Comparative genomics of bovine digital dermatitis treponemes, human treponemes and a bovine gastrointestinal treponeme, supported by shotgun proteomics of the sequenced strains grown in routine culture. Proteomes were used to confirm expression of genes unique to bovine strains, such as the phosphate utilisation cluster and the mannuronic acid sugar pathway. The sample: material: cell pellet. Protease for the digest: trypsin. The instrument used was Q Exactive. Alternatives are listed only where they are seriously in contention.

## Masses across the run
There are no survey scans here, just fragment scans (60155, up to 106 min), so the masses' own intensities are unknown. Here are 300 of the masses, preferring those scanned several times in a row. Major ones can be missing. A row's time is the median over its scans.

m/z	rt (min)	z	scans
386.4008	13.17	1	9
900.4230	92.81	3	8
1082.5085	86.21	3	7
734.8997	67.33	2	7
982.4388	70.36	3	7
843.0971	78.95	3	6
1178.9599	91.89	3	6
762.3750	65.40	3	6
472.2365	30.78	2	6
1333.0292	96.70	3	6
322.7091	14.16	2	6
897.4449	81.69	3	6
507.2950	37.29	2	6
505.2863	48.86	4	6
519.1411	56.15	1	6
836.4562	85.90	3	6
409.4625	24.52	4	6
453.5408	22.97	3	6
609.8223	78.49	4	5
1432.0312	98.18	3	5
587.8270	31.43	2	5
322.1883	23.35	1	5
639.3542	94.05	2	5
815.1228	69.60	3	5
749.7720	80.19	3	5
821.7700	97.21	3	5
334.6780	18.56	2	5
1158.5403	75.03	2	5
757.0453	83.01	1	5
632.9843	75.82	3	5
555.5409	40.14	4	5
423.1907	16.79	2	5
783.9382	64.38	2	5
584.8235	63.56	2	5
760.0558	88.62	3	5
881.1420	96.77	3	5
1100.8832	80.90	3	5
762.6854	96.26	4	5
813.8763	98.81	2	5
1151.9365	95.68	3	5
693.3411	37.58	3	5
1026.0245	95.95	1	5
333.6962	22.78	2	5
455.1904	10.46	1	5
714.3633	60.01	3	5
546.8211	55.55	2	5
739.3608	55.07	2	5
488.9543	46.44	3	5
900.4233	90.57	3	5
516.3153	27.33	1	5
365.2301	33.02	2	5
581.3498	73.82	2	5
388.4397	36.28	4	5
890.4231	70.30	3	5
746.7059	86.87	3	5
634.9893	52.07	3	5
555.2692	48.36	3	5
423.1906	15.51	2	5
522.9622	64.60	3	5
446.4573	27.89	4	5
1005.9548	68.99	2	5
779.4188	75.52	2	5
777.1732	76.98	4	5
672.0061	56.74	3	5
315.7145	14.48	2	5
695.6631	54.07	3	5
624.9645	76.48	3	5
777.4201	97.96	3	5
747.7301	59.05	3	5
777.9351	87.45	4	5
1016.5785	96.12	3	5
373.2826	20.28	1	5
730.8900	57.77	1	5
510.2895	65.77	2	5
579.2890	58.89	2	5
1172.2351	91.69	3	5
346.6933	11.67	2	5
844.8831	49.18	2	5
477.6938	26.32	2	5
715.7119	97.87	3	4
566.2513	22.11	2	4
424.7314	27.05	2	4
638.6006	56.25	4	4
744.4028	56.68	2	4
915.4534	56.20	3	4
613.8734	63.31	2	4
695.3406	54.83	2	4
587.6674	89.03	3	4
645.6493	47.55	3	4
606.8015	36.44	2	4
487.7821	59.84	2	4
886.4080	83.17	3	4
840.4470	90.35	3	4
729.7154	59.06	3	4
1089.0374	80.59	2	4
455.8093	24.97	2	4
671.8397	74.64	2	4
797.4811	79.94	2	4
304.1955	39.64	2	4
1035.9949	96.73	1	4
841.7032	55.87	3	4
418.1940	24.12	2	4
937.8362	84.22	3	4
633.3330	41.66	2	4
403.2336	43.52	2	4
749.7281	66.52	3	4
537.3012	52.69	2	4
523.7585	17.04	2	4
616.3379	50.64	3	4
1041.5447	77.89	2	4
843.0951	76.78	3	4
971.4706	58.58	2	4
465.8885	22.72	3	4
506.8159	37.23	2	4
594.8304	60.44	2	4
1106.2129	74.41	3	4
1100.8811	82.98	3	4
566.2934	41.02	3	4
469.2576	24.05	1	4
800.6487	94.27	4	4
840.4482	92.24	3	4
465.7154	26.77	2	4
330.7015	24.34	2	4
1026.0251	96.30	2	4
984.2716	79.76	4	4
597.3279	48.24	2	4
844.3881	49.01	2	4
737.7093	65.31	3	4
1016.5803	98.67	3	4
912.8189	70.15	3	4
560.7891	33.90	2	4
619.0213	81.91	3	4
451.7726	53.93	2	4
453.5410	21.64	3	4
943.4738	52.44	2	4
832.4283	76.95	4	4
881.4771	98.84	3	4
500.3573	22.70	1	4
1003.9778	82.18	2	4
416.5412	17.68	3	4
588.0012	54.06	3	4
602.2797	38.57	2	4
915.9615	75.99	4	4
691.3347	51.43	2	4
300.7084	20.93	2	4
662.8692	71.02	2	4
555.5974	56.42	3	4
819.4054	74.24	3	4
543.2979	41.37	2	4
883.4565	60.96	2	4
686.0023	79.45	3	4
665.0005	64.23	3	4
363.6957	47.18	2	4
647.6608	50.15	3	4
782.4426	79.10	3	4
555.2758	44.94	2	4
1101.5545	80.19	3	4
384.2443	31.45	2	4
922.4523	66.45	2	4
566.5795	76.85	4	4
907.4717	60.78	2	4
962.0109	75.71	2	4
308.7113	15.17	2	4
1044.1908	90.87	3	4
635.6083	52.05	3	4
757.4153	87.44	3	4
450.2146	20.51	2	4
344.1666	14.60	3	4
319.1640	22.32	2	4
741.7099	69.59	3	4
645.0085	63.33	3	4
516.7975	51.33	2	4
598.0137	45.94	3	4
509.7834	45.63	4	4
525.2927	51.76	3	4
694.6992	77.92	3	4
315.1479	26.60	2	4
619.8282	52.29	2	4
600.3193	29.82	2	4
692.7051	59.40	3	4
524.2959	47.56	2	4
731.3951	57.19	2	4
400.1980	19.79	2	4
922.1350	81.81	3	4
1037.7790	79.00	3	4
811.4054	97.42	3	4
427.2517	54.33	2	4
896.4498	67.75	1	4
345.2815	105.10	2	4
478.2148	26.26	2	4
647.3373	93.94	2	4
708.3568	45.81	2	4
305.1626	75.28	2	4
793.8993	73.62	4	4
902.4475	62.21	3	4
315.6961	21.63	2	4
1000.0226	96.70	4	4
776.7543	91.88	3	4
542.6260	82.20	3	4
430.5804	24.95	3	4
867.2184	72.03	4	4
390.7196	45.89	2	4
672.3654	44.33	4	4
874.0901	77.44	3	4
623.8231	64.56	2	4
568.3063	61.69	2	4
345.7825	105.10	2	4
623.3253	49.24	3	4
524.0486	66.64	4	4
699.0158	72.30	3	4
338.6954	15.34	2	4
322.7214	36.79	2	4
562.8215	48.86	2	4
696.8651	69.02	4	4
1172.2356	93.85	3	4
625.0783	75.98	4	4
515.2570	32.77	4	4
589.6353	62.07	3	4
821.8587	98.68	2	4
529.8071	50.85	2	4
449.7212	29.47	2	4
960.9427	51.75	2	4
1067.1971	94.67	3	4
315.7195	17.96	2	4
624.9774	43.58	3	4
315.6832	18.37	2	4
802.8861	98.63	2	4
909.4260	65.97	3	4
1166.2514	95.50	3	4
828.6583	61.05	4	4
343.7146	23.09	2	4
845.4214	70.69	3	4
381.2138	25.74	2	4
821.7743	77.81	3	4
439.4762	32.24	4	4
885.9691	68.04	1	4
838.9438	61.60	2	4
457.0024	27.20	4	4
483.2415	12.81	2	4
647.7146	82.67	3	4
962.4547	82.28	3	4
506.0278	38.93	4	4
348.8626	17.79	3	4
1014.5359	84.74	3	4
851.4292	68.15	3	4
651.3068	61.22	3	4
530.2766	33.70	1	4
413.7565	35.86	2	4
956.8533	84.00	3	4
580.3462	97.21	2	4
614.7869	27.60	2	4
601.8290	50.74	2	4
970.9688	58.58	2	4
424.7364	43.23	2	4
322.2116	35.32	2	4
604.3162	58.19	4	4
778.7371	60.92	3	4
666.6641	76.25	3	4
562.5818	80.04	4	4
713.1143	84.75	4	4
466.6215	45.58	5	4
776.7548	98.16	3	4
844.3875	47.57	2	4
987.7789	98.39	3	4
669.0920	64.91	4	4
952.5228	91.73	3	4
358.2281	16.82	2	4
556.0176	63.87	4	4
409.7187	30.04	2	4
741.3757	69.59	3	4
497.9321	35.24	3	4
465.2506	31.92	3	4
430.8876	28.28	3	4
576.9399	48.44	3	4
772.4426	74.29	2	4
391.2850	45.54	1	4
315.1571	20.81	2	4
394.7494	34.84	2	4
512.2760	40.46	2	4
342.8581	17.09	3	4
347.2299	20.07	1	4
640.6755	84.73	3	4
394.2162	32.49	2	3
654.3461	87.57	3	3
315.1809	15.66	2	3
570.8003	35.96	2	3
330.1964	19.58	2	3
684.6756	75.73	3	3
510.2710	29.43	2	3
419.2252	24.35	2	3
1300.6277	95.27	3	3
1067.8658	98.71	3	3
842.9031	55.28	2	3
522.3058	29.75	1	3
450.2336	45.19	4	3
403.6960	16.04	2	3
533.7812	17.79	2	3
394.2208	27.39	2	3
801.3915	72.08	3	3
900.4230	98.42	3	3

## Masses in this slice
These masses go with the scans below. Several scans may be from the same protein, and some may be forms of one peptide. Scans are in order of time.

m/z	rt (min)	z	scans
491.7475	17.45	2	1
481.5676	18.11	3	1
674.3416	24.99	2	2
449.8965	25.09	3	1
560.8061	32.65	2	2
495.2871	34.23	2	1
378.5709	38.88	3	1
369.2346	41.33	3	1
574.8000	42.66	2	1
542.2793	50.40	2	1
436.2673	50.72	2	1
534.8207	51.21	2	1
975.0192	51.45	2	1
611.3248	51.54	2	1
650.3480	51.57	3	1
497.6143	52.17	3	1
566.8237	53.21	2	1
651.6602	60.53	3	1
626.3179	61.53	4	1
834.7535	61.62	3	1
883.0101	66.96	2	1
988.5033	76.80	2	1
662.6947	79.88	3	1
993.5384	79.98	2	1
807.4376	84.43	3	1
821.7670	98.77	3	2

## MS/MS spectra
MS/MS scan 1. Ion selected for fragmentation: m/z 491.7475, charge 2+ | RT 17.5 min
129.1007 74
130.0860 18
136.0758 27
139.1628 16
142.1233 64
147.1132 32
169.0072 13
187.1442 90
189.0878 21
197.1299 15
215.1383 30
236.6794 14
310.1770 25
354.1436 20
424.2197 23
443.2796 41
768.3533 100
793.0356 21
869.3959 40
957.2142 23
Fragment annotation:
m/z 129.1007: y1-H2O
m/z 130.0860: y1-NH3
m/z 136.0758: imm. Y
m/z 147.1132: y1
m/z 187.1442: a2
m/z 189.0878: internal-TS
m/z 197.1299: b2-H2O
m/z 215.1383: b2
m/z 310.1770: y2
m/z 424.2197: y3
m/z 768.3533: y6
m/z 869.3959: y7
Likeliest peptide: ITSEQNYK (confidence 0.99)
Protein: Lipoprotein (FUT82_09020, A0A0B7GX95, Treponema phagedenis)

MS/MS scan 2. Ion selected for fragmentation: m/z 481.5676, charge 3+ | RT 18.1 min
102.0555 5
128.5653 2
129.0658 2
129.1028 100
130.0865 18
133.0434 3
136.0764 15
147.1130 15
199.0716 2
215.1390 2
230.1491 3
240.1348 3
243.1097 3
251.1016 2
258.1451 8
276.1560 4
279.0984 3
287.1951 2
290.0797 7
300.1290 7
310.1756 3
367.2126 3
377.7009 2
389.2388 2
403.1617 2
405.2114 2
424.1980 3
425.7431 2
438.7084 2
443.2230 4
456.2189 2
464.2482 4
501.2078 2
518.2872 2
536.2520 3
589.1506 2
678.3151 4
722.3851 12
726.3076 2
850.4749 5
Fragment annotation:
m/z 102.0555: imm. E
m/z 129.1028: y1-H2O
m/z 130.0865: y1-NH3
m/z 133.0434: imm. C(cam)
m/z 136.0764: imm. Y
m/z 147.1130: y1
m/z 258.1451: y2-H2O
m/z 276.1560: y2
m/z 389.2388: y3
m/z 518.2872: y4
m/z 678.3151: y5
Likeliest peptide: KYDETKC(cam)EIEK (confidence 0.99)
Protein: Lipoprotein (FUT82_09020, A0A0B7GX95, Treponema phagedenis)

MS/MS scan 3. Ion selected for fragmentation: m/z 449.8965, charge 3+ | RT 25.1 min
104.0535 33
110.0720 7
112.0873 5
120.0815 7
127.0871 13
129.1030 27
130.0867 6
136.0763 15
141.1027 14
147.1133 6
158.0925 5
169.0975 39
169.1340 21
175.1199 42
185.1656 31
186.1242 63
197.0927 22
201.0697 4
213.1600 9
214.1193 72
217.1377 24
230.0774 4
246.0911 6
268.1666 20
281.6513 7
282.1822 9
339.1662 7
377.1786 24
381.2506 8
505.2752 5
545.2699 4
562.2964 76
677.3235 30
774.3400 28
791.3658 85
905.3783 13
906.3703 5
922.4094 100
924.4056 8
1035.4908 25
Fragment annotation:
m/z 104.0535: imm. M
m/z 112.0873: imm. R-NH3
m/z 158.0925: y1-NH3
m/z 175.1199: y1
m/z 185.1656: internal-VI-CO
m/z 186.1242: a2
m/z 197.0927: b2-NH3
m/z 213.1600: internal-VI
m/z 214.1193: b2
m/z 230.0774: internal-ND
m/z 246.0911: internal-MN
m/z 281.6513: y5²⁺
m/z 339.1662: y6²⁺
m/z 377.1786: y3
m/z 505.2752: y4
m/z 545.2699: y5-NH3
m/z 562.2964: y5
m/z 677.3235: y6
m/z 774.3400: y7-NH3
m/z 791.3658: y7
m/z 905.3783: y8-NH3
m/z 922.4094: y8
m/z 1035.4908: y9
Likeliest peptide: VNVIMNDGKSDR (confidence 0.99)
Protein: Lipoprotein (FUT82_09020, A0A0B7GX95, Treponema phagedenis)

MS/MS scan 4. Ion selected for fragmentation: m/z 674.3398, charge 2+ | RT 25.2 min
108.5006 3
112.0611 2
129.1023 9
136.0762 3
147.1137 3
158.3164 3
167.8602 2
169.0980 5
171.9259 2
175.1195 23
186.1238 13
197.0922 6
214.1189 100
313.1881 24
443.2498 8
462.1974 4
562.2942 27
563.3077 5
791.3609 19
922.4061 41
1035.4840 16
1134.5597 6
Same neutral mass as scan 3, at another charge and at about the same time. Shared peaks include scan 3's b2, y1, y5, y7, y8 and y9.
Fragment annotation:
m/z 175.1195: y1
m/z 186.1238: a2
m/z 197.0922: b2-NH3
m/z 214.1189: b2
m/z 313.1881: b3
m/z 562.2942: y5
m/z 791.3609: y7
m/z 922.4061: y8
m/z 1035.4840: y9
m/z 1134.5597: y10
Likeliest peptide: VNVIMNDGKSDR (confidence 0.99)
Protein: Lipoprotein (FUT82_09020, A0A0B7GX95, Treponema phagedenis)

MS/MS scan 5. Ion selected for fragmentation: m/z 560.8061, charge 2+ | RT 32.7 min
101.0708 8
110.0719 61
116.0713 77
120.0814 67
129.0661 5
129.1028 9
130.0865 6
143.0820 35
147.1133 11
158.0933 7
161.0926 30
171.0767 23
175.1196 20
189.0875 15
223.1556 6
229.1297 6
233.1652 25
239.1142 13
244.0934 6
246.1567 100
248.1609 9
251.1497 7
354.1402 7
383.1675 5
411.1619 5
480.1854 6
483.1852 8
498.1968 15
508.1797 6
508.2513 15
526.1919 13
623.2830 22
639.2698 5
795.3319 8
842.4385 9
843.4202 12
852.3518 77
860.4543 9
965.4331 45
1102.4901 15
Fragment annotation:
m/z 101.0708: imm. Q
m/z 120.0814: imm. F
m/z 129.1028: y1-H2O
m/z 130.0865: y1-NH3
m/z 147.1133: y1
m/z 233.1652: a2
m/z 248.1609: y2
m/z 842.4385: y7-H2O
m/z 843.4202: y7-NH3
m/z 860.4543: y7
Likeliest peptide: FLQQNEITK (confidence 0.90)
Protein: MBL fold metallo-hydrolase (FUT82_05405, A0A0B7GX52, Treponema phagedenis)

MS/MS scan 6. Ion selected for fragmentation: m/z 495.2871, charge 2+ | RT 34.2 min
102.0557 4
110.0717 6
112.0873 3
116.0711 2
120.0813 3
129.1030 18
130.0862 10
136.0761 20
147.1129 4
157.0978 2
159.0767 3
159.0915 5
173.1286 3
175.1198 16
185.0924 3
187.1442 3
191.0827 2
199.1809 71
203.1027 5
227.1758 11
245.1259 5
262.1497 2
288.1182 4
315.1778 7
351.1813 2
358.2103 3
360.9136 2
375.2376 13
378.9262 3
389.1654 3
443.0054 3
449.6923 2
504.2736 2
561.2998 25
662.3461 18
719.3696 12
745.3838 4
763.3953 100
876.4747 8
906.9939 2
Fragment annotation:
m/z 102.0557: imm. E
m/z 112.0873: imm. R-NH3
m/z 159.0767: internal-TG
m/z 175.1198: y1
m/z 185.0924: internal-TT-H2O
m/z 199.1809: a2
m/z 203.1027: internal-TT
m/z 227.1758: b2
m/z 245.1259: y2-NH3
m/z 262.1497: y2
m/z 288.1182: internal-TGE
m/z 358.2103: y3-NH3
m/z 375.2376: y3
m/z 389.1654: internal-TTGE
m/z 504.2736: y4
m/z 561.2998: y5
m/z 662.3461: y6
m/z 745.3838: y7-H2O
m/z 763.3953: y7
m/z 876.4747: y8
Likeliest peptide: LITTGELSR (confidence 0.99)
Protein: Transcriptional regulator MntR (FUT82_13620, A0AAE6IVH0, Treponema phagedenis)

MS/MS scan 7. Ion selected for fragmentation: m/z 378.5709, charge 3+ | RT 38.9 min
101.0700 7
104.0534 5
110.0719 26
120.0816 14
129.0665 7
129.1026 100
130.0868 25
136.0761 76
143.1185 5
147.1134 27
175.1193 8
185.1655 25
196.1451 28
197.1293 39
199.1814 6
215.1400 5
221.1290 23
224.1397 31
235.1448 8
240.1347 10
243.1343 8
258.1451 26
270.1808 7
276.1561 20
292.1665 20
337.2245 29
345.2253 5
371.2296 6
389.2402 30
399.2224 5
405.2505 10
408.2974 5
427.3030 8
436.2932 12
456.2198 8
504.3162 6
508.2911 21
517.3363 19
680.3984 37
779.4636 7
Fragment annotation:
m/z 101.0700: a1
m/z 129.1026: y1-H2O
m/z 130.0868: y1-NH3
m/z 136.0761: imm. Y
m/z 147.1134: y1
m/z 215.1400: internal-IE-CO
m/z 224.1397: b2-H2O
m/z 243.1343: internal-IE
m/z 258.1451: y2-H2O
m/z 276.1561: y2
m/z 292.1665: internal-YK
m/z 337.2245: b3-H2O
m/z 371.2296: y3-H2O
m/z 389.2402: y3
m/z 405.2505: internal-YKI
m/z 436.2932: b4-H2O
m/z 504.3162: internal-LVYK
m/z 517.3363: y4
m/z 680.3984: y5
m/z 779.4636: y6
Likeliest peptide: QLLVYKIEK (confidence 0.99)
Protein: Lipoprotein (FUT82_09020, A0A0B7GX95, Treponema phagedenis)

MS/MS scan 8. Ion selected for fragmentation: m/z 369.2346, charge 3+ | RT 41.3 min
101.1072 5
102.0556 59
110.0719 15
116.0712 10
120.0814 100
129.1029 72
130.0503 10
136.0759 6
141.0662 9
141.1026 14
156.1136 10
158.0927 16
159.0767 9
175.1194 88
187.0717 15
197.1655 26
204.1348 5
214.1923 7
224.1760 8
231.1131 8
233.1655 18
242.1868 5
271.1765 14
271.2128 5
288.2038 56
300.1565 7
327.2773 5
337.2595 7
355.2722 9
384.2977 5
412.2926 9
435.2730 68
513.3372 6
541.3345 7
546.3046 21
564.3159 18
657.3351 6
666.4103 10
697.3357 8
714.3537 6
Fragment annotation:
m/z 110.0719: imm. H
m/z 158.0927: y1-NH3
m/z 175.1194: y1
m/z 271.1765: y2-NH3
m/z 288.2038: y2
m/z 666.4103: y5
Likeliest peptide: NLVIHQLIR (confidence 0.90)
Protein: TIGR02680 family protein (TPHV1_510010, A0A0B7GWP1, Treponema phagedenis)
Probable second peptide in the scan: KIIGEEFIR, charge 3, m/z 368.89; its peaks: b2 242.1868, b3 355.2722, b4 412.2926, y3 435.2730, b5 541.3345, y4 564.3159

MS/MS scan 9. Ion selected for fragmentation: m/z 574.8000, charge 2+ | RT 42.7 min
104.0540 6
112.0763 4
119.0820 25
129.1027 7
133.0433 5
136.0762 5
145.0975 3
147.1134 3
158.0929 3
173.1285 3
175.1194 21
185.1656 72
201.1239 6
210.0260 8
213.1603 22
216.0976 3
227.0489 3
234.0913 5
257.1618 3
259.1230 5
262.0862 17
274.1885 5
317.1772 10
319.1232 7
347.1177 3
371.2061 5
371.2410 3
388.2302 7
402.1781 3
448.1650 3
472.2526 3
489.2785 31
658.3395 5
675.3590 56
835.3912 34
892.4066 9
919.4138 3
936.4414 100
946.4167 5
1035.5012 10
Fragment annotation:
m/z 133.0433: imm. C(cam)
m/z 158.0929: y1-NH3
m/z 173.1285: internal-VT-CO
m/z 175.1194: y1
m/z 185.1656: a2
m/z 201.1239: internal-VT
m/z 213.1603: b2
m/z 216.0976: internal-TN
m/z 234.0913: internal-TC(cam)-CO
m/z 257.1618: y2-NH3
m/z 262.0862: internal-TC(cam)
m/z 274.1885: y2
m/z 319.1232: internal-C(cam)W-CO
m/z 347.1177: internal-C(cam)W
m/z 371.2061: y3-NH3
m/z 388.2302: y3
m/z 402.1781: internal-WTN
m/z 448.1650: internal-TC(cam)W
m/z 472.2526: y4-NH3
m/z 489.2785: y4
m/z 658.3395: y5-NH3
m/z 675.3590: y5
m/z 835.3912: y6
m/z 919.4138: y7-NH3
m/z 936.4414: y7
m/z 1035.5012: y8
Likeliest peptide: LVTC(cam)WTNVR (confidence 0.99)
Protein: Phosphopantetheine adenylyltransferase (coaD, A0A0B7GTR9, Treponema phagedenis)

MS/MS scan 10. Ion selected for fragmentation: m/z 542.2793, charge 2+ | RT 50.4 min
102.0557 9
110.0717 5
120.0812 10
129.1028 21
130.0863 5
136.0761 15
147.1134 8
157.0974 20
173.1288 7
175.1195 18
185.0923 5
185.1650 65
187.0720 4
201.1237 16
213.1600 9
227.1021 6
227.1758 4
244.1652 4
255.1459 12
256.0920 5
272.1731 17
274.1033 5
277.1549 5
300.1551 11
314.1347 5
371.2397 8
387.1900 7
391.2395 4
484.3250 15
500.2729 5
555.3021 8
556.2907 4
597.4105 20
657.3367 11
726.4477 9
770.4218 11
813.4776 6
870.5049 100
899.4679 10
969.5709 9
Fragment annotation:
m/z 102.0557: imm. E
m/z 120.0812: imm. F
m/z 136.0761: imm. Y
m/z 157.0974: a2
m/z 175.1195: y1
m/z 185.0923: b2
m/z 314.1347: b3
m/z 556.2907: y4
m/z 657.3367: y5
m/z 770.4218: y6
m/z 899.4679: y7
Likeliest peptide: SPELTAYFR (confidence 0.99)
Protein: Transcriptional regulator MntR (FUT82_13620, A0AAE6IVH0, Treponema phagedenis)
Probable second peptide in the scan: LVGSELLVPR, charge 2, m/z 541.83; its peaks: b2 213.1600, y2 272.1731, y3 371.2397, y4 484.3250, y5 597.4105, y6 726.4477, y8 870.5049, y9 969.5709

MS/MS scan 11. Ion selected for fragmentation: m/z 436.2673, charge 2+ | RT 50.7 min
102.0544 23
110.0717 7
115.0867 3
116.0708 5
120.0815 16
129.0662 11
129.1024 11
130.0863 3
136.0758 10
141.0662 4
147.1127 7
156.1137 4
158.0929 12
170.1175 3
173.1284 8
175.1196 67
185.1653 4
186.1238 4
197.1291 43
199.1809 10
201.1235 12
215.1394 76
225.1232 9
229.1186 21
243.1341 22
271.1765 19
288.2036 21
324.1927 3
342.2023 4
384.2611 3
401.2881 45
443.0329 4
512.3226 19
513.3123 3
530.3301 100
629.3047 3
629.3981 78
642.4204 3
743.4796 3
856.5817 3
Fragment annotation:
m/z 102.0544: a1
m/z 158.0929: y1-NH3
m/z 175.1196: y1
m/z 201.1235: internal-VE-CO
m/z 215.1394: a2
m/z 225.1232: b2-H2O
m/z 229.1186: internal-VE
m/z 243.1341: b2
m/z 271.1765: y2-NH3
m/z 288.2036: y2
m/z 324.1927: b3-H2O
m/z 342.2023: b3
m/z 384.2611: y3-NH3
m/z 401.2881: y3
m/z 512.3226: y4-H2O
m/z 530.3301: y4
m/z 629.3981: y5
Likeliest peptide: ELVELLR (confidence 0.99)
Protein: TIGR02680 family protein (TPHV1_510010, A0A0B7GWP1, Treponema phagedenis)

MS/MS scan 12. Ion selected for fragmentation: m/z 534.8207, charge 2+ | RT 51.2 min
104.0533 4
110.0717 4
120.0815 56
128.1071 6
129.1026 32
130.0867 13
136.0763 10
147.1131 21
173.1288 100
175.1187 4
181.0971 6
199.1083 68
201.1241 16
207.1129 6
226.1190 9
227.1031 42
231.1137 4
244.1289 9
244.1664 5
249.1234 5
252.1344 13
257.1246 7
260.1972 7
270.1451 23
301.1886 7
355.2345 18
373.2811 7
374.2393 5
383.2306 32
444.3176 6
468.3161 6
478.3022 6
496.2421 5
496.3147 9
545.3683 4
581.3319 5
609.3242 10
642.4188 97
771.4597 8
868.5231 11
Fragment annotation:
m/z 129.1026: y1-H2O
m/z 130.0867: y1-NH3
m/z 147.1131: y1
m/z 173.1288: a2
m/z 181.0971: internal-PT-H2O
m/z 199.1083: internal-PT
m/z 201.1241: b2
m/z 227.1031: internal-PE
m/z 252.1344: internal-PTA-H2O
m/z 260.1972: y2
m/z 270.1451: internal-PTA
m/z 373.2811: y3
m/z 383.2306: internal-PTAL
m/z 444.3176: y4
m/z 496.2421: internal-PEPTA
m/z 496.3147: internal-PTALL
m/z 545.3683: y5
m/z 609.3242: internal-PEPTAL
m/z 642.4188: y6
m/z 771.4597: y7
m/z 868.5231: y8
Likeliest peptide: SLPEPTALLK (confidence 0.99)
Protein: MBL fold metallo-hydrolase (FUT82_05405, A0A0B7GX52, Treponema phagedenis)

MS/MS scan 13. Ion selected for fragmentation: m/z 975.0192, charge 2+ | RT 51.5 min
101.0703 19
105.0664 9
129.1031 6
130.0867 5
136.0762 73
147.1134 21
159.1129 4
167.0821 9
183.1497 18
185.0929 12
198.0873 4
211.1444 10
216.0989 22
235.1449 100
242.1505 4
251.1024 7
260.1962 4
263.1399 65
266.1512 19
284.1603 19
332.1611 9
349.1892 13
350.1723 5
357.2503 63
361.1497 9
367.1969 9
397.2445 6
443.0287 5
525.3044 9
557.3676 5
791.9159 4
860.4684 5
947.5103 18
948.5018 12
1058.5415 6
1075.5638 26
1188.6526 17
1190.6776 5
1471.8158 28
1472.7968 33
Fragment annotation:
m/z 101.0703: imm. Q
m/z 129.1031: y1-H2O
m/z 130.0867: y1-NH3
m/z 136.0762: imm. Y
m/z 147.1134: y1
m/z 167.0821: internal-PS-H2O
m/z 183.1497: internal-LP-CO
m/z 185.0929: internal-PS
m/z 198.0873: internal-SQ-H2O
m/z 211.1444: internal-LP
m/z 216.0989: internal-SQ
m/z 235.1449: a2
m/z 242.1505: internal-LQ
m/z 251.1024: internal-YS
m/z 260.1962: y2
m/z 263.1399: b2
m/z 266.1512: internal-PSV-H2O
m/z 284.1603: internal-PSV
m/z 332.1611: b3-H2O
m/z 350.1723: b3
m/z 357.2503: y3
m/z 397.2445: internal-PSVL
m/z 525.3044: internal-PSVLQ
m/z 557.3676: y5
m/z 791.9159: y15-NH3²⁺
m/z 860.4684: y8
m/z 947.5103: y9
m/z 1058.5415: y10-NH3
m/z 1075.5638: y10
m/z 1188.6526: y11
m/z 1471.8158: y14
Likeliest peptide: VYSQPSVLQSSSESLPIK (confidence 0.99)
Protein: Lipoprotein (FUT82_09020, A0A0B7GX95, Treponema phagedenis)

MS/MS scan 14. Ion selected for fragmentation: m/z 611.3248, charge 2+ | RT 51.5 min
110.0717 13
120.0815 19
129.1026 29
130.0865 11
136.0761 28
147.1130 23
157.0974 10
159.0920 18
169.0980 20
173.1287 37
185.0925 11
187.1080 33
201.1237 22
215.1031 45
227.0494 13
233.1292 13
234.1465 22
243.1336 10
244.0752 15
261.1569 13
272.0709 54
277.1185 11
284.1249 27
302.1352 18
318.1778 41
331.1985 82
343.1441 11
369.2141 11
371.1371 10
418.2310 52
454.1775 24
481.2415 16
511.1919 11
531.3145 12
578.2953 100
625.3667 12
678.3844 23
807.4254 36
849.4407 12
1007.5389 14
Fragment annotation:
m/z 120.0815: imm. F
m/z 129.1026: y1-H2O
m/z 130.0865: y1-NH3
m/z 147.1130: y1
m/z 157.0974: internal-SP-CO
m/z 173.1287: internal-SI-CO
m/z 185.0925: internal-SP
m/z 187.1080: a2
m/z 201.1237: internal-SI
m/z 215.1031: b2
m/z 234.1465: y2
m/z 243.1336: internal-IE
m/z 277.1185: internal-EF
m/z 284.1249: b3-H2O
m/z 302.1352: b3
m/z 331.1985: y3
m/z 418.2310: y4
m/z 531.3145: y5
m/z 678.3844: y6
m/z 807.4254: y7
m/z 1007.5389: y9
Likeliest peptide: VDSIEFLSPSK (confidence 0.99)
Protein: Lipoprotein (FUT82_09020, A0A0B7GX95, Treponema phagedenis)

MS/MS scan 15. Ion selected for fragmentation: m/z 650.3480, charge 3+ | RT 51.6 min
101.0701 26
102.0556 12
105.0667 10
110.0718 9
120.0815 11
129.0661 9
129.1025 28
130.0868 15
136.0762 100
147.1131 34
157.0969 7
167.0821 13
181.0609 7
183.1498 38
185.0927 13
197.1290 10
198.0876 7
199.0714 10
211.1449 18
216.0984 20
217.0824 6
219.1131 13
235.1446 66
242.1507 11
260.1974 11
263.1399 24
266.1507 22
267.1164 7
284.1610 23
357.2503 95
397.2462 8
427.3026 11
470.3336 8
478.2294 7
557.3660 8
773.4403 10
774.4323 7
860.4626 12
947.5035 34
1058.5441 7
The same neutral mass as scan 13, in a different charge state and at about the same time. The peaks in common include that scan's b2, y1, y2, y3, y5 and y9.
Fragment annotation:
m/z 101.0701: imm. Q
m/z 102.0556: imm. E
m/z 129.1025: y1-H2O
m/z 130.0868: y1-NH3
m/z 136.0762: imm. Y
m/z 147.1131: y1
m/z 157.0969: internal-PS-CO
m/z 167.0821: internal-PS-H2O
m/z 183.1498: internal-LP-CO
m/z 185.0927: internal-PS
m/z 198.0876: internal-SQ-H2O
m/z 199.0714: internal-SE-H2O
m/z 211.1449: internal-LP
m/z 216.0984: internal-SQ
m/z 217.0824: internal-SE
m/z 235.1446: a2
m/z 242.1507: internal-LQ
m/z 260.1974: y2
m/z 263.1399: b2
m/z 266.1507: internal-PSV-H2O
m/z 284.1610: internal-PSV
m/z 357.2503: y3
m/z 397.2462: internal-PSVL
m/z 470.3336: y4
m/z 478.2294: b4
m/z 557.3660: y5
m/z 773.4403: y7
m/z 947.5035: y9
m/z 1058.5441: y10-NH3
Likeliest peptide: VYSQPSVLQSSSESLPIK (confidence 0.99)
Protein: Lipoprotein (FUT82_09020, A0A0B7GX95, Treponema phagedenis)

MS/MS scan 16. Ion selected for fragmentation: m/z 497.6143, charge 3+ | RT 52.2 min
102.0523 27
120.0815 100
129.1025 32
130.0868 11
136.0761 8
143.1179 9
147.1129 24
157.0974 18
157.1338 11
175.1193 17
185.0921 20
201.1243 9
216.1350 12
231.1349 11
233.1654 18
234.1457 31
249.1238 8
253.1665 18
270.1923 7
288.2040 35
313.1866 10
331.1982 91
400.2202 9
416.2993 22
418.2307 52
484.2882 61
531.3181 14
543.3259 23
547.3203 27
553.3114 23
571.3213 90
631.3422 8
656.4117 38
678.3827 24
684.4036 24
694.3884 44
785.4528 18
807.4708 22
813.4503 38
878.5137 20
Relative to scan 14, this peptide measures about 269.19 Da heavier. Recurring here: scan 14's y1, y2, y3, y4, y5 and y6. Moved by the same mass: that scan's b2 to 484.2882 (b4 here), b3 to 571.3213 (b5 here).
Fragment annotation:
m/z 120.0815: imm. F
m/z 129.1025: y1-H2O
m/z 130.0868: y1-NH3
m/z 147.1129: y1
m/z 157.0974: y3-H2O²⁺
m/z 185.0921: internal-SP
m/z 201.1243: internal-SI
m/z 216.1350: y2-H2O
m/z 234.1457: y2
m/z 253.1665: b2-NH3
m/z 270.1923: b2
m/z 313.1866: y3-H2O
m/z 331.1982: y3
m/z 400.2202: y4-H2O
m/z 418.2307: y4
m/z 484.2882: b4
m/z 531.3181: y5
m/z 543.3259: a5
m/z 553.3114: b5-H2O
m/z 571.3213: b5
m/z 656.4117: a6
m/z 678.3827: y6
m/z 684.4036: b6
m/z 785.4528: a7
m/z 813.4503: b7
Likeliest peptide: IRVDSIEFLSPSK (confidence 0.99)
Protein: Lipoprotein (FUT82_09020, A0A0B7GX95, Treponema phagedenis)

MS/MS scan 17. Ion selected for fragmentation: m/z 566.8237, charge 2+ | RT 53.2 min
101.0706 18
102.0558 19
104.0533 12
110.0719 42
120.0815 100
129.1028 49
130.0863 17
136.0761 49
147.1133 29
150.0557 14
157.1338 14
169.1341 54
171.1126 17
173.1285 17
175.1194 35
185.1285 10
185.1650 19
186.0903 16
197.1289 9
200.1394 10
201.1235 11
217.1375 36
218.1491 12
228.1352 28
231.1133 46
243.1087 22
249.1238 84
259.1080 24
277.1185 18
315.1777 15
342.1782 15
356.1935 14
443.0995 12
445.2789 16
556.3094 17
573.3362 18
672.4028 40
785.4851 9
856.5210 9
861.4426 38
Fragment annotation:
m/z 101.0706: imm. Q
m/z 102.0558: a1
m/z 120.0815: imm. F
m/z 129.1028: y1-H2O
m/z 130.0863: y1-NH3
m/z 147.1133: y1
m/z 157.1338: internal-AL-CO
m/z 185.1285: internal-AL
m/z 200.1394: y2-H2O
m/z 201.1235: y2-NH3
m/z 218.1491: y2
m/z 228.1352: internal-VQ
m/z 243.1087: internal-QN
m/z 249.1238: a2
m/z 259.1080: b2-H2O
m/z 277.1185: b2
m/z 342.1782: internal-VQN
m/z 356.1935: internal-QNL
m/z 445.2789: y4
m/z 556.3094: y5-NH3
m/z 573.3362: y5
m/z 672.4028: y6
m/z 785.4851: y7
m/z 856.5210: y8
Likeliest peptide: EFALVQNLAK (confidence 0.99)
Protein: TIGR02680 family protein (TPHV1_510010, A0A0B7GWP1, Treponema phagedenis)

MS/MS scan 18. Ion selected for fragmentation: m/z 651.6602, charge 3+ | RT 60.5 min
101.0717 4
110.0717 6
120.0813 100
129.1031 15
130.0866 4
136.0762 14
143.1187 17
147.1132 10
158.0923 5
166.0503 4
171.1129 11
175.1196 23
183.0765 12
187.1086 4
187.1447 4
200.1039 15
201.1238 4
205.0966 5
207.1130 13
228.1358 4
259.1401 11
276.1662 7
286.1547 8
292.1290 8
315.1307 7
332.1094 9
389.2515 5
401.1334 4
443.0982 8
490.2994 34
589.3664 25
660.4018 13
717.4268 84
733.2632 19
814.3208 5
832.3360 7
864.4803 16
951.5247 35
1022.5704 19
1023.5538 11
Fragment annotation:
m/z 101.0717: imm. Q
m/z 120.0813: imm. F
m/z 143.1187: internal-VA-CO
m/z 158.0923: y1-NH3
m/z 171.1129: internal-VA
m/z 175.1196: y1
m/z 183.0765: b2-NH3
m/z 200.1039: b2
m/z 201.1238: internal-VT
m/z 205.0966: internal-FG
m/z 228.1358: internal-GAV
m/z 259.1401: y2-NH3
m/z 276.1662: y2
m/z 292.1290: internal-SFG
m/z 315.1307: b3
m/z 332.1094: internal-SED
m/z 389.2515: y3
m/z 490.2994: y4
m/z 589.3664: y5
m/z 660.4018: y6
m/z 717.4268: y7
m/z 733.2632: b7
m/z 814.3208: b8-H2O
m/z 832.3360: b8
m/z 951.5247: y9
m/z 1022.5704: y10
Likeliest peptide: AQDSSEDVVASFGAVTITR (confidence 0.99)
Protein: Lipoprotein (FUT82_09020, A0A0B7GX95, Treponema phagedenis)

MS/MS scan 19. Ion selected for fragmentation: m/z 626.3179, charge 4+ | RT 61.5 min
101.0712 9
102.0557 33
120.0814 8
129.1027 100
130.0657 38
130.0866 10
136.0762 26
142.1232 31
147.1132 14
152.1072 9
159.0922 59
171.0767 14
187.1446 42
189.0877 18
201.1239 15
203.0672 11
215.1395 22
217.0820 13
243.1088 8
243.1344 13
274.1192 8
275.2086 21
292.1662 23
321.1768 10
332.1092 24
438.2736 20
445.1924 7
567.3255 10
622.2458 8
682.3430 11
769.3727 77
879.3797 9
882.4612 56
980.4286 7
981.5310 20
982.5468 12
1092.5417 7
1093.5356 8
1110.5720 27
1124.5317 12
Fragment annotation:
m/z 101.0712: imm. Q
m/z 102.0557: imm. E
m/z 129.1027: y1-H2O
m/z 130.0866: y1-NH3
m/z 136.0762: imm. Y
m/z 147.1132: y1
m/z 159.0922: imm. W
m/z 171.0767: internal-TS-H2O
m/z 187.1446: a2
m/z 189.0877: internal-TS
m/z 201.1239: internal-LS
m/z 203.0672: internal-SD
m/z 215.1395: b2
m/z 217.0820: internal-SE
m/z 243.1088: internal-QN
m/z 243.1344: internal-LE
m/z 275.2086: y2
m/z 292.1662: internal-YK
m/z 332.1092: internal-SDE
m/z 438.2736: y3
m/z 445.1924: internal-LSDE
m/z 682.3430: y5
m/z 769.3727: y6
m/z 882.4612: y7
m/z 981.5310: y8
m/z 1110.5720: y9
Likeliest peptide: ITSEQNYKEWLEVLSDEYKK (confidence 0.99)
Protein: Lipoprotein (FUT82_09020, A0A0B7GX95, Treponema phagedenis)

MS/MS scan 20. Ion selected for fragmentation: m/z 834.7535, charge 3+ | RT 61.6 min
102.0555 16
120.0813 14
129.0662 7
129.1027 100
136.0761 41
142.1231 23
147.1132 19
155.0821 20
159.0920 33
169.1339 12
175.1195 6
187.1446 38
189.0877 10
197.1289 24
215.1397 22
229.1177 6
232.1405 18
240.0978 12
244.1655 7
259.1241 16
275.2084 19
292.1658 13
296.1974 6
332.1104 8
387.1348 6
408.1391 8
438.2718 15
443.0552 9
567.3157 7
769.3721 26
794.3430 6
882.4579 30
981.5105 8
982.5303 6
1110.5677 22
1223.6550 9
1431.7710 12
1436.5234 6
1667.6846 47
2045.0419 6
The same neutral mass as scan 19, at another charge and at about the same time. Shared peaks include scan 19's b2, y1, y2, y3, y6, y7 and y9.
Fragment annotation:
m/z 102.0555: imm. E
m/z 129.1027: y1-H2O
m/z 136.0761: imm. Y
m/z 147.1132: y1
m/z 159.0920: imm. W
m/z 187.1446: a2
m/z 189.0877: internal-TS
m/z 197.1289: b2-H2O
m/z 215.1397: b2
m/z 229.1177: internal-EV
m/z 275.2084: y2
m/z 292.1658: internal-YK
m/z 332.1104: internal-SDE
m/z 408.1391: internal-DEY
m/z 438.2718: y3
m/z 567.3157: y4
m/z 769.3721: y6
m/z 882.4579: y7
m/z 1110.5677: y9
m/z 1223.6550: y10
Likeliest peptide: ITSEQNYKEWLEVLSDEYKK (confidence 0.99)
Protein: Lipoprotein (FUT82_09020, A0A0B7GX95, Treponema phagedenis)

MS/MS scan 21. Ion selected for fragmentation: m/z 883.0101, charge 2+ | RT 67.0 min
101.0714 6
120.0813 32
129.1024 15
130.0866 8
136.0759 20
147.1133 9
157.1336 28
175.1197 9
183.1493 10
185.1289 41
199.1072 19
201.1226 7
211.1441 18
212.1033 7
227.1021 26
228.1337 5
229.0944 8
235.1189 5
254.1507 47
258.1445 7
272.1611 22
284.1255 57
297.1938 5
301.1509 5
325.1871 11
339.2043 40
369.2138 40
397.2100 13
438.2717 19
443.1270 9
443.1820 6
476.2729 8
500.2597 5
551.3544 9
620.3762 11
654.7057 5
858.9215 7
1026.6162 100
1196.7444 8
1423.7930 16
Fragment annotation:
m/z 101.0714: imm. Q
m/z 129.1024: y1-H2O
m/z 130.0866: y1-NH3
m/z 147.1133: y1
m/z 157.1336: a2
m/z 185.1289: b2
m/z 254.1507: b3-H2O
m/z 258.1445: y2-H2O
m/z 272.1611: b3
m/z 284.1255: internal-PEG
m/z 325.1871: b4-H2O
m/z 339.2043: internal-PLQ
m/z 397.2100: internal-PEGI
m/z 438.2717: internal-PLQV
m/z 476.2729: y4
m/z 551.3544: internal-PLQVL
m/z 1026.6162: y9
Likeliest peptide: LASAPEGIPLQVLSLEK (confidence 0.90)
Protein: Transcriptional regulator MntR (FUT82_13620, A0AAE6IVH0, Treponema phagedenis)

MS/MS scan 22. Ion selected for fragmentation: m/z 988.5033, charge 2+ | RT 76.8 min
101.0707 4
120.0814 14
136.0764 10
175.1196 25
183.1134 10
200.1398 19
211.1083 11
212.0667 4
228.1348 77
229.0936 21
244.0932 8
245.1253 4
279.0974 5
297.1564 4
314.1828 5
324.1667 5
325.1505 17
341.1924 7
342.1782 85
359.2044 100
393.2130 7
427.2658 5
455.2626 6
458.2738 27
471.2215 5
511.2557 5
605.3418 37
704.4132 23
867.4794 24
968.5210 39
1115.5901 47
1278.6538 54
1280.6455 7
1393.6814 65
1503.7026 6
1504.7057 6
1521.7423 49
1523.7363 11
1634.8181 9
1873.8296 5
Fragment annotation:
m/z 101.0707: imm. Q
m/z 120.0814: imm. F
m/z 136.0764: imm. Y
m/z 175.1196: y1
m/z 200.1398: a2
m/z 211.1083: b2-NH3
m/z 228.1348: b2
m/z 229.0936: internal-NN
m/z 244.0932: internal-QD
m/z 245.1253: y2-NH3
m/z 279.0974: internal-DY
m/z 314.1828: a3
m/z 324.1667: b3-H2O
m/z 325.1505: b3-NH3
m/z 341.1924: y3-H2O
m/z 342.1782: b3
m/z 359.2044: y3
m/z 427.2658: a4
m/z 455.2626: b4
m/z 458.2738: y4
m/z 471.2215: internal-NLQD
m/z 511.2557: internal-FTYV
m/z 605.3418: y5
m/z 704.4132: y6
m/z 867.4794: y7
m/z 968.5210: y8
m/z 1115.5901: y9
m/z 1278.6538: y10
m/z 1393.6814: y11
m/z 1504.7057: y12-NH3
m/z 1521.7423: y12
m/z 1634.8181: y13
Likeliest peptide: LNNLQDYFTYVFVPSR (confidence 0.99)
Protein: Lipoprotein (FUT82_09020, A0A0B7GX95, Treponema phagedenis)

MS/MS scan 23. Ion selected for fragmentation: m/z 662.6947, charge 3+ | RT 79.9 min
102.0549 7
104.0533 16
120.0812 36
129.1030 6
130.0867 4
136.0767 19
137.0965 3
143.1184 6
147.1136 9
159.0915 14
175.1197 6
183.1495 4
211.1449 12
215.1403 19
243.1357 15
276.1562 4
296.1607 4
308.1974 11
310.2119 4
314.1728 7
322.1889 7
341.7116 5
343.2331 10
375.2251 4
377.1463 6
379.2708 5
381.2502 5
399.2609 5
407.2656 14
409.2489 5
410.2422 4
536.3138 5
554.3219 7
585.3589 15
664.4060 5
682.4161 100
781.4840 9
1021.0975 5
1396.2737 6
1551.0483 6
Fragment annotation:
m/z 102.0549: a1
m/z 104.0533: imm. M
m/z 120.0812: imm. F
m/z 129.1030: y1-H2O
m/z 130.0867: y1-NH3
m/z 147.1136: y1
m/z 183.1495: internal-PI-CO
m/z 211.1449: internal-PI
m/z 215.1403: a2
m/z 243.1357: b2
m/z 276.1562: y2
m/z 296.1607: b3-H2O
m/z 308.1974: internal-PPI
m/z 310.2119: internal-PIV
m/z 314.1728: b3
m/z 341.7116: y6²⁺
m/z 375.2251: y3
m/z 377.1463: internal-FGGD
m/z 407.2656: internal-VPPI
m/z 409.2489: b4-H2O
m/z 536.3138: internal-PPIVE
m/z 585.3589: y5
m/z 664.4060: y6-H2O
m/z 682.4161: y6
m/z 781.4840: y7
Likeliest peptide: ELALFGGDISAMVPPIVEK (confidence 0.90)
Protein: Phosphopantetheine adenylyltransferase (coaD, A0A0B7GTR9, Treponema phagedenis)

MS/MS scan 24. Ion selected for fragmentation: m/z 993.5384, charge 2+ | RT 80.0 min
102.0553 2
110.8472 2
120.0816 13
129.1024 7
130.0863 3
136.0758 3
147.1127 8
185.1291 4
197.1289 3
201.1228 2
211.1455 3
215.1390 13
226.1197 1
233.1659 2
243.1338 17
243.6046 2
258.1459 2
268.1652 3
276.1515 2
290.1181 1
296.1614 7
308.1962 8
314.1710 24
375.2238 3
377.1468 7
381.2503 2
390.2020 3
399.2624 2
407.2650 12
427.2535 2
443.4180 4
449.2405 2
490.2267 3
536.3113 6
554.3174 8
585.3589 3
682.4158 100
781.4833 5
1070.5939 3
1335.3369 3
Same neutral mass as scan 23, in a different charge state and at about the same time. Shared peaks include scan 23's b2, b3, y1, y2, y3, y5, y6 and y7.
Fragment annotation:
m/z 102.0553: a1
m/z 120.0816: imm. F
m/z 129.1024: y1-H2O
m/z 130.0863: y1-NH3
m/z 147.1127: y1
m/z 185.1291: internal-LA
m/z 197.1289: internal-VP
m/z 201.1228: internal-IS
m/z 211.1455: internal-PI
m/z 215.1390: a2
m/z 243.1338: b2
m/z 258.1459: y2-H2O
m/z 276.1515: y2
m/z 290.1181: internal-SAM
m/z 296.1614: b3-H2O
m/z 308.1962: internal-PPI
m/z 314.1710: b3
m/z 375.2238: y3
m/z 377.1468: internal-FGGD
m/z 399.2624: a4
m/z 407.2650: internal-VPPI
m/z 427.2535: b4
m/z 536.3113: internal-PPIVE
m/z 585.3589: y5
m/z 682.4158: y6
m/z 781.4833: y7
m/z 1070.5939: y10
Likeliest peptide: ELALFGGDISAMVPPIVEK (confidence 0.99)
Protein: Phosphopantetheine adenylyltransferase (coaD, A0A0B7GTR9, Treponema phagedenis)

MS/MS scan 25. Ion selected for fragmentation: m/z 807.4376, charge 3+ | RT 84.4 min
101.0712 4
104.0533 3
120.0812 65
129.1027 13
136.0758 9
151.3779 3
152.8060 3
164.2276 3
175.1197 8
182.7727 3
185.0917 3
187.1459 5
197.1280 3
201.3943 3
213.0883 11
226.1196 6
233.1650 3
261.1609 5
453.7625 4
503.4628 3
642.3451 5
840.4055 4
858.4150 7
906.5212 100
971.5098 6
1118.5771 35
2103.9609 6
Fragment annotation:
m/z 101.0712: imm. Q
m/z 120.0812: imm. F
m/z 175.1197: y1
m/z 185.0917: internal-PD-CO
m/z 213.0883: internal-PD
m/z 226.1196: internal-PQ
m/z 233.1650: internal-IF-CO
m/z 261.1609: internal-IF
m/z 453.7625: y7²⁺
m/z 642.3451: b6
m/z 840.4055: b8-H2O
m/z 858.4150: b8
m/z 906.5212: y7
m/z 971.5098: b9
m/z 1118.5771: b10
Likeliest peptide: GLKDDIDTIFLAPDPQFFVLR (confidence 0.90)
Protein: Phosphopantetheine adenylyltransferase (coaD, A0A0B7GTR9, Treponema phagedenis)

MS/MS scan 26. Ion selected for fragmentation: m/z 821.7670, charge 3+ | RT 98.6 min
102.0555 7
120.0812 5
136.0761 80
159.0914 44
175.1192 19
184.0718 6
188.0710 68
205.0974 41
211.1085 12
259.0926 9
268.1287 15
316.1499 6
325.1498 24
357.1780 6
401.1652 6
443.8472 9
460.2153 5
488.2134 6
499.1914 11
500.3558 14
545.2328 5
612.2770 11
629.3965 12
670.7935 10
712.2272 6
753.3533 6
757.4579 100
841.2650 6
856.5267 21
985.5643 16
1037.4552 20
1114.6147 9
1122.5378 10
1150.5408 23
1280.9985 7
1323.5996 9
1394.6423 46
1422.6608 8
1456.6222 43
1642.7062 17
Fragment annotation:
m/z 102.0555: imm. E
m/z 136.0761: imm. Y
m/z 159.0914: imm. W
m/z 175.1192: y1
m/z 259.0926: internal-EE
m/z 316.1499: internal-DSL
m/z 357.1780: internal-EVGA
m/z 500.3558: y4
m/z 629.3965: y5
m/z 757.4579: y7
m/z 856.5267: y8
m/z 985.5643: y9
m/z 1114.6147: y10
Likeliest peptide: VSTWDSLIVNYAEEVGAEVLIR (confidence 0.90)
Protein: Phosphopantetheine adenylyltransferase (coaD, A0A0B7GTR9, Treponema phagedenis)

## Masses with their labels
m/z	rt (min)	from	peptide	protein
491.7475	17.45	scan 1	ITSEQNYK	Lipoprotein (A0A0B7GX95)
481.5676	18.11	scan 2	KYDETKC(cam)EIEK	Lipoprotein (A0A0B7GX95)
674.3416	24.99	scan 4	VNVIMNDGKSDR	Lipoprotein (A0A0B7GX95)
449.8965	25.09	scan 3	VNVIMNDGKSDR	Lipoprotein (A0A0B7GX95)
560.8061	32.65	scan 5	FLQQNEITK	MBL fold metallo-hydrolase (A0A0B7GX52)
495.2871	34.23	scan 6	LITTGELSR	Transcriptional regulator MntR (A0AAE6IVH0)
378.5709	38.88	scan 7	QLLVYKIEK	Lipoprotein (A0A0B7GX95)
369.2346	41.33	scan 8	NLVIHQLIR	TIGR02680 family protein (A0A0B7GWP1)
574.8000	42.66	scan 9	LVTC(cam)WTNVR	coaD
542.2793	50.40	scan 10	SPELTAYFR	Transcriptional regulator MntR (A0AAE6IVH0)
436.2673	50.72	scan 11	ELVELLR	TIGR02680 family protein (A0A0B7GWP1)
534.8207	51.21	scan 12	SLPEPTALLK	MBL fold metallo-hydrolase (A0A0B7GX52)
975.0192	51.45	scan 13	VYSQPSVLQSSSESLPIK	Lipoprotein (A0A0B7GX95)
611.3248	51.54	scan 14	VDSIEFLSPSK	Lipoprotein (A0A0B7GX95)
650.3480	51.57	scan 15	VYSQPSVLQSSSESLPIK	Lipoprotein (A0A0B7GX95)
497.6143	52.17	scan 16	IRVDSIEFLSPSK	Lipoprotein (A0A0B7GX95)
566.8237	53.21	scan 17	EFALVQNLAK	TIGR02680 family protein (A0A0B7GWP1)
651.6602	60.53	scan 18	AQDSSEDVVASFGAVTITR	Lipoprotein (A0A0B7GX95)
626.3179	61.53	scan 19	ITSEQNYKEWLEVLSDEYKK	Lipoprotein (A0A0B7GX95)
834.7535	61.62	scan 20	ITSEQNYKEWLEVLSDEYKK	Lipoprotein (A0A0B7GX95)
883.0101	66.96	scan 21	LASAPEGIPLQVLSLEK	Transcriptional regulator MntR (A0AAE6IVH0)
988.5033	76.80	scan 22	LNNLQDYFTYVFVPSR	Lipoprotein (A0A0B7GX95)
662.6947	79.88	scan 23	ELALFGGDISAMVPPIVEK	coaD
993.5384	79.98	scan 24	ELALFGGDISAMVPPIVEK	coaD
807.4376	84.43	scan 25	GLKDDIDTIFLAPDPQFFVLR	coaD
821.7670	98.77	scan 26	VSTWDSLIVNYAEEVGAEVLIR	coaD

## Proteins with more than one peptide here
- Scans 1, 2, 3, 4, 7, 13, 14, 15, 16, 18, 19, 20 and 22: 10 peptides of Lipoprotein (FUT82_09020, A0A0B7GX95, Treponema phagedenis). These scans cover residues 55-73, 75-85, 93-130, 134-149 and 152-185 of its 194 residues.
- Scans 5 and 12: 2 peptides of MBL fold metallo-hydrolase (FUT82_05405, A0A0B7GX52, Treponema phagedenis). These scans cover residues 40-48 and 113-122 of its 210 residues.
- Scans 6, 10 and 21: 3 peptides of Transcriptional regulator MntR (FUT82_13620, A0AAE6IVH0, Treponema phagedenis). These scans cover residues 27-35 and 150-175 of its 224 residues.
- Scans 8, 11 and 17: 3 peptides of TIGR02680 family protein (TPHV1_510010, A0A0B7GWP1, Treponema phagedenis). These scans cover residues 526-535, 1182-1188 and 1340-1348 of its 1383 residues.
- Scans 9, 23, 24, 25 and 26: 4 peptides of Phosphopantetheine adenylyltransferase (coaD, A0A0B7GTR9, Treponema phagedenis). These scans cover residues 57-87, 107-127 and 133-151 of its 163 residues.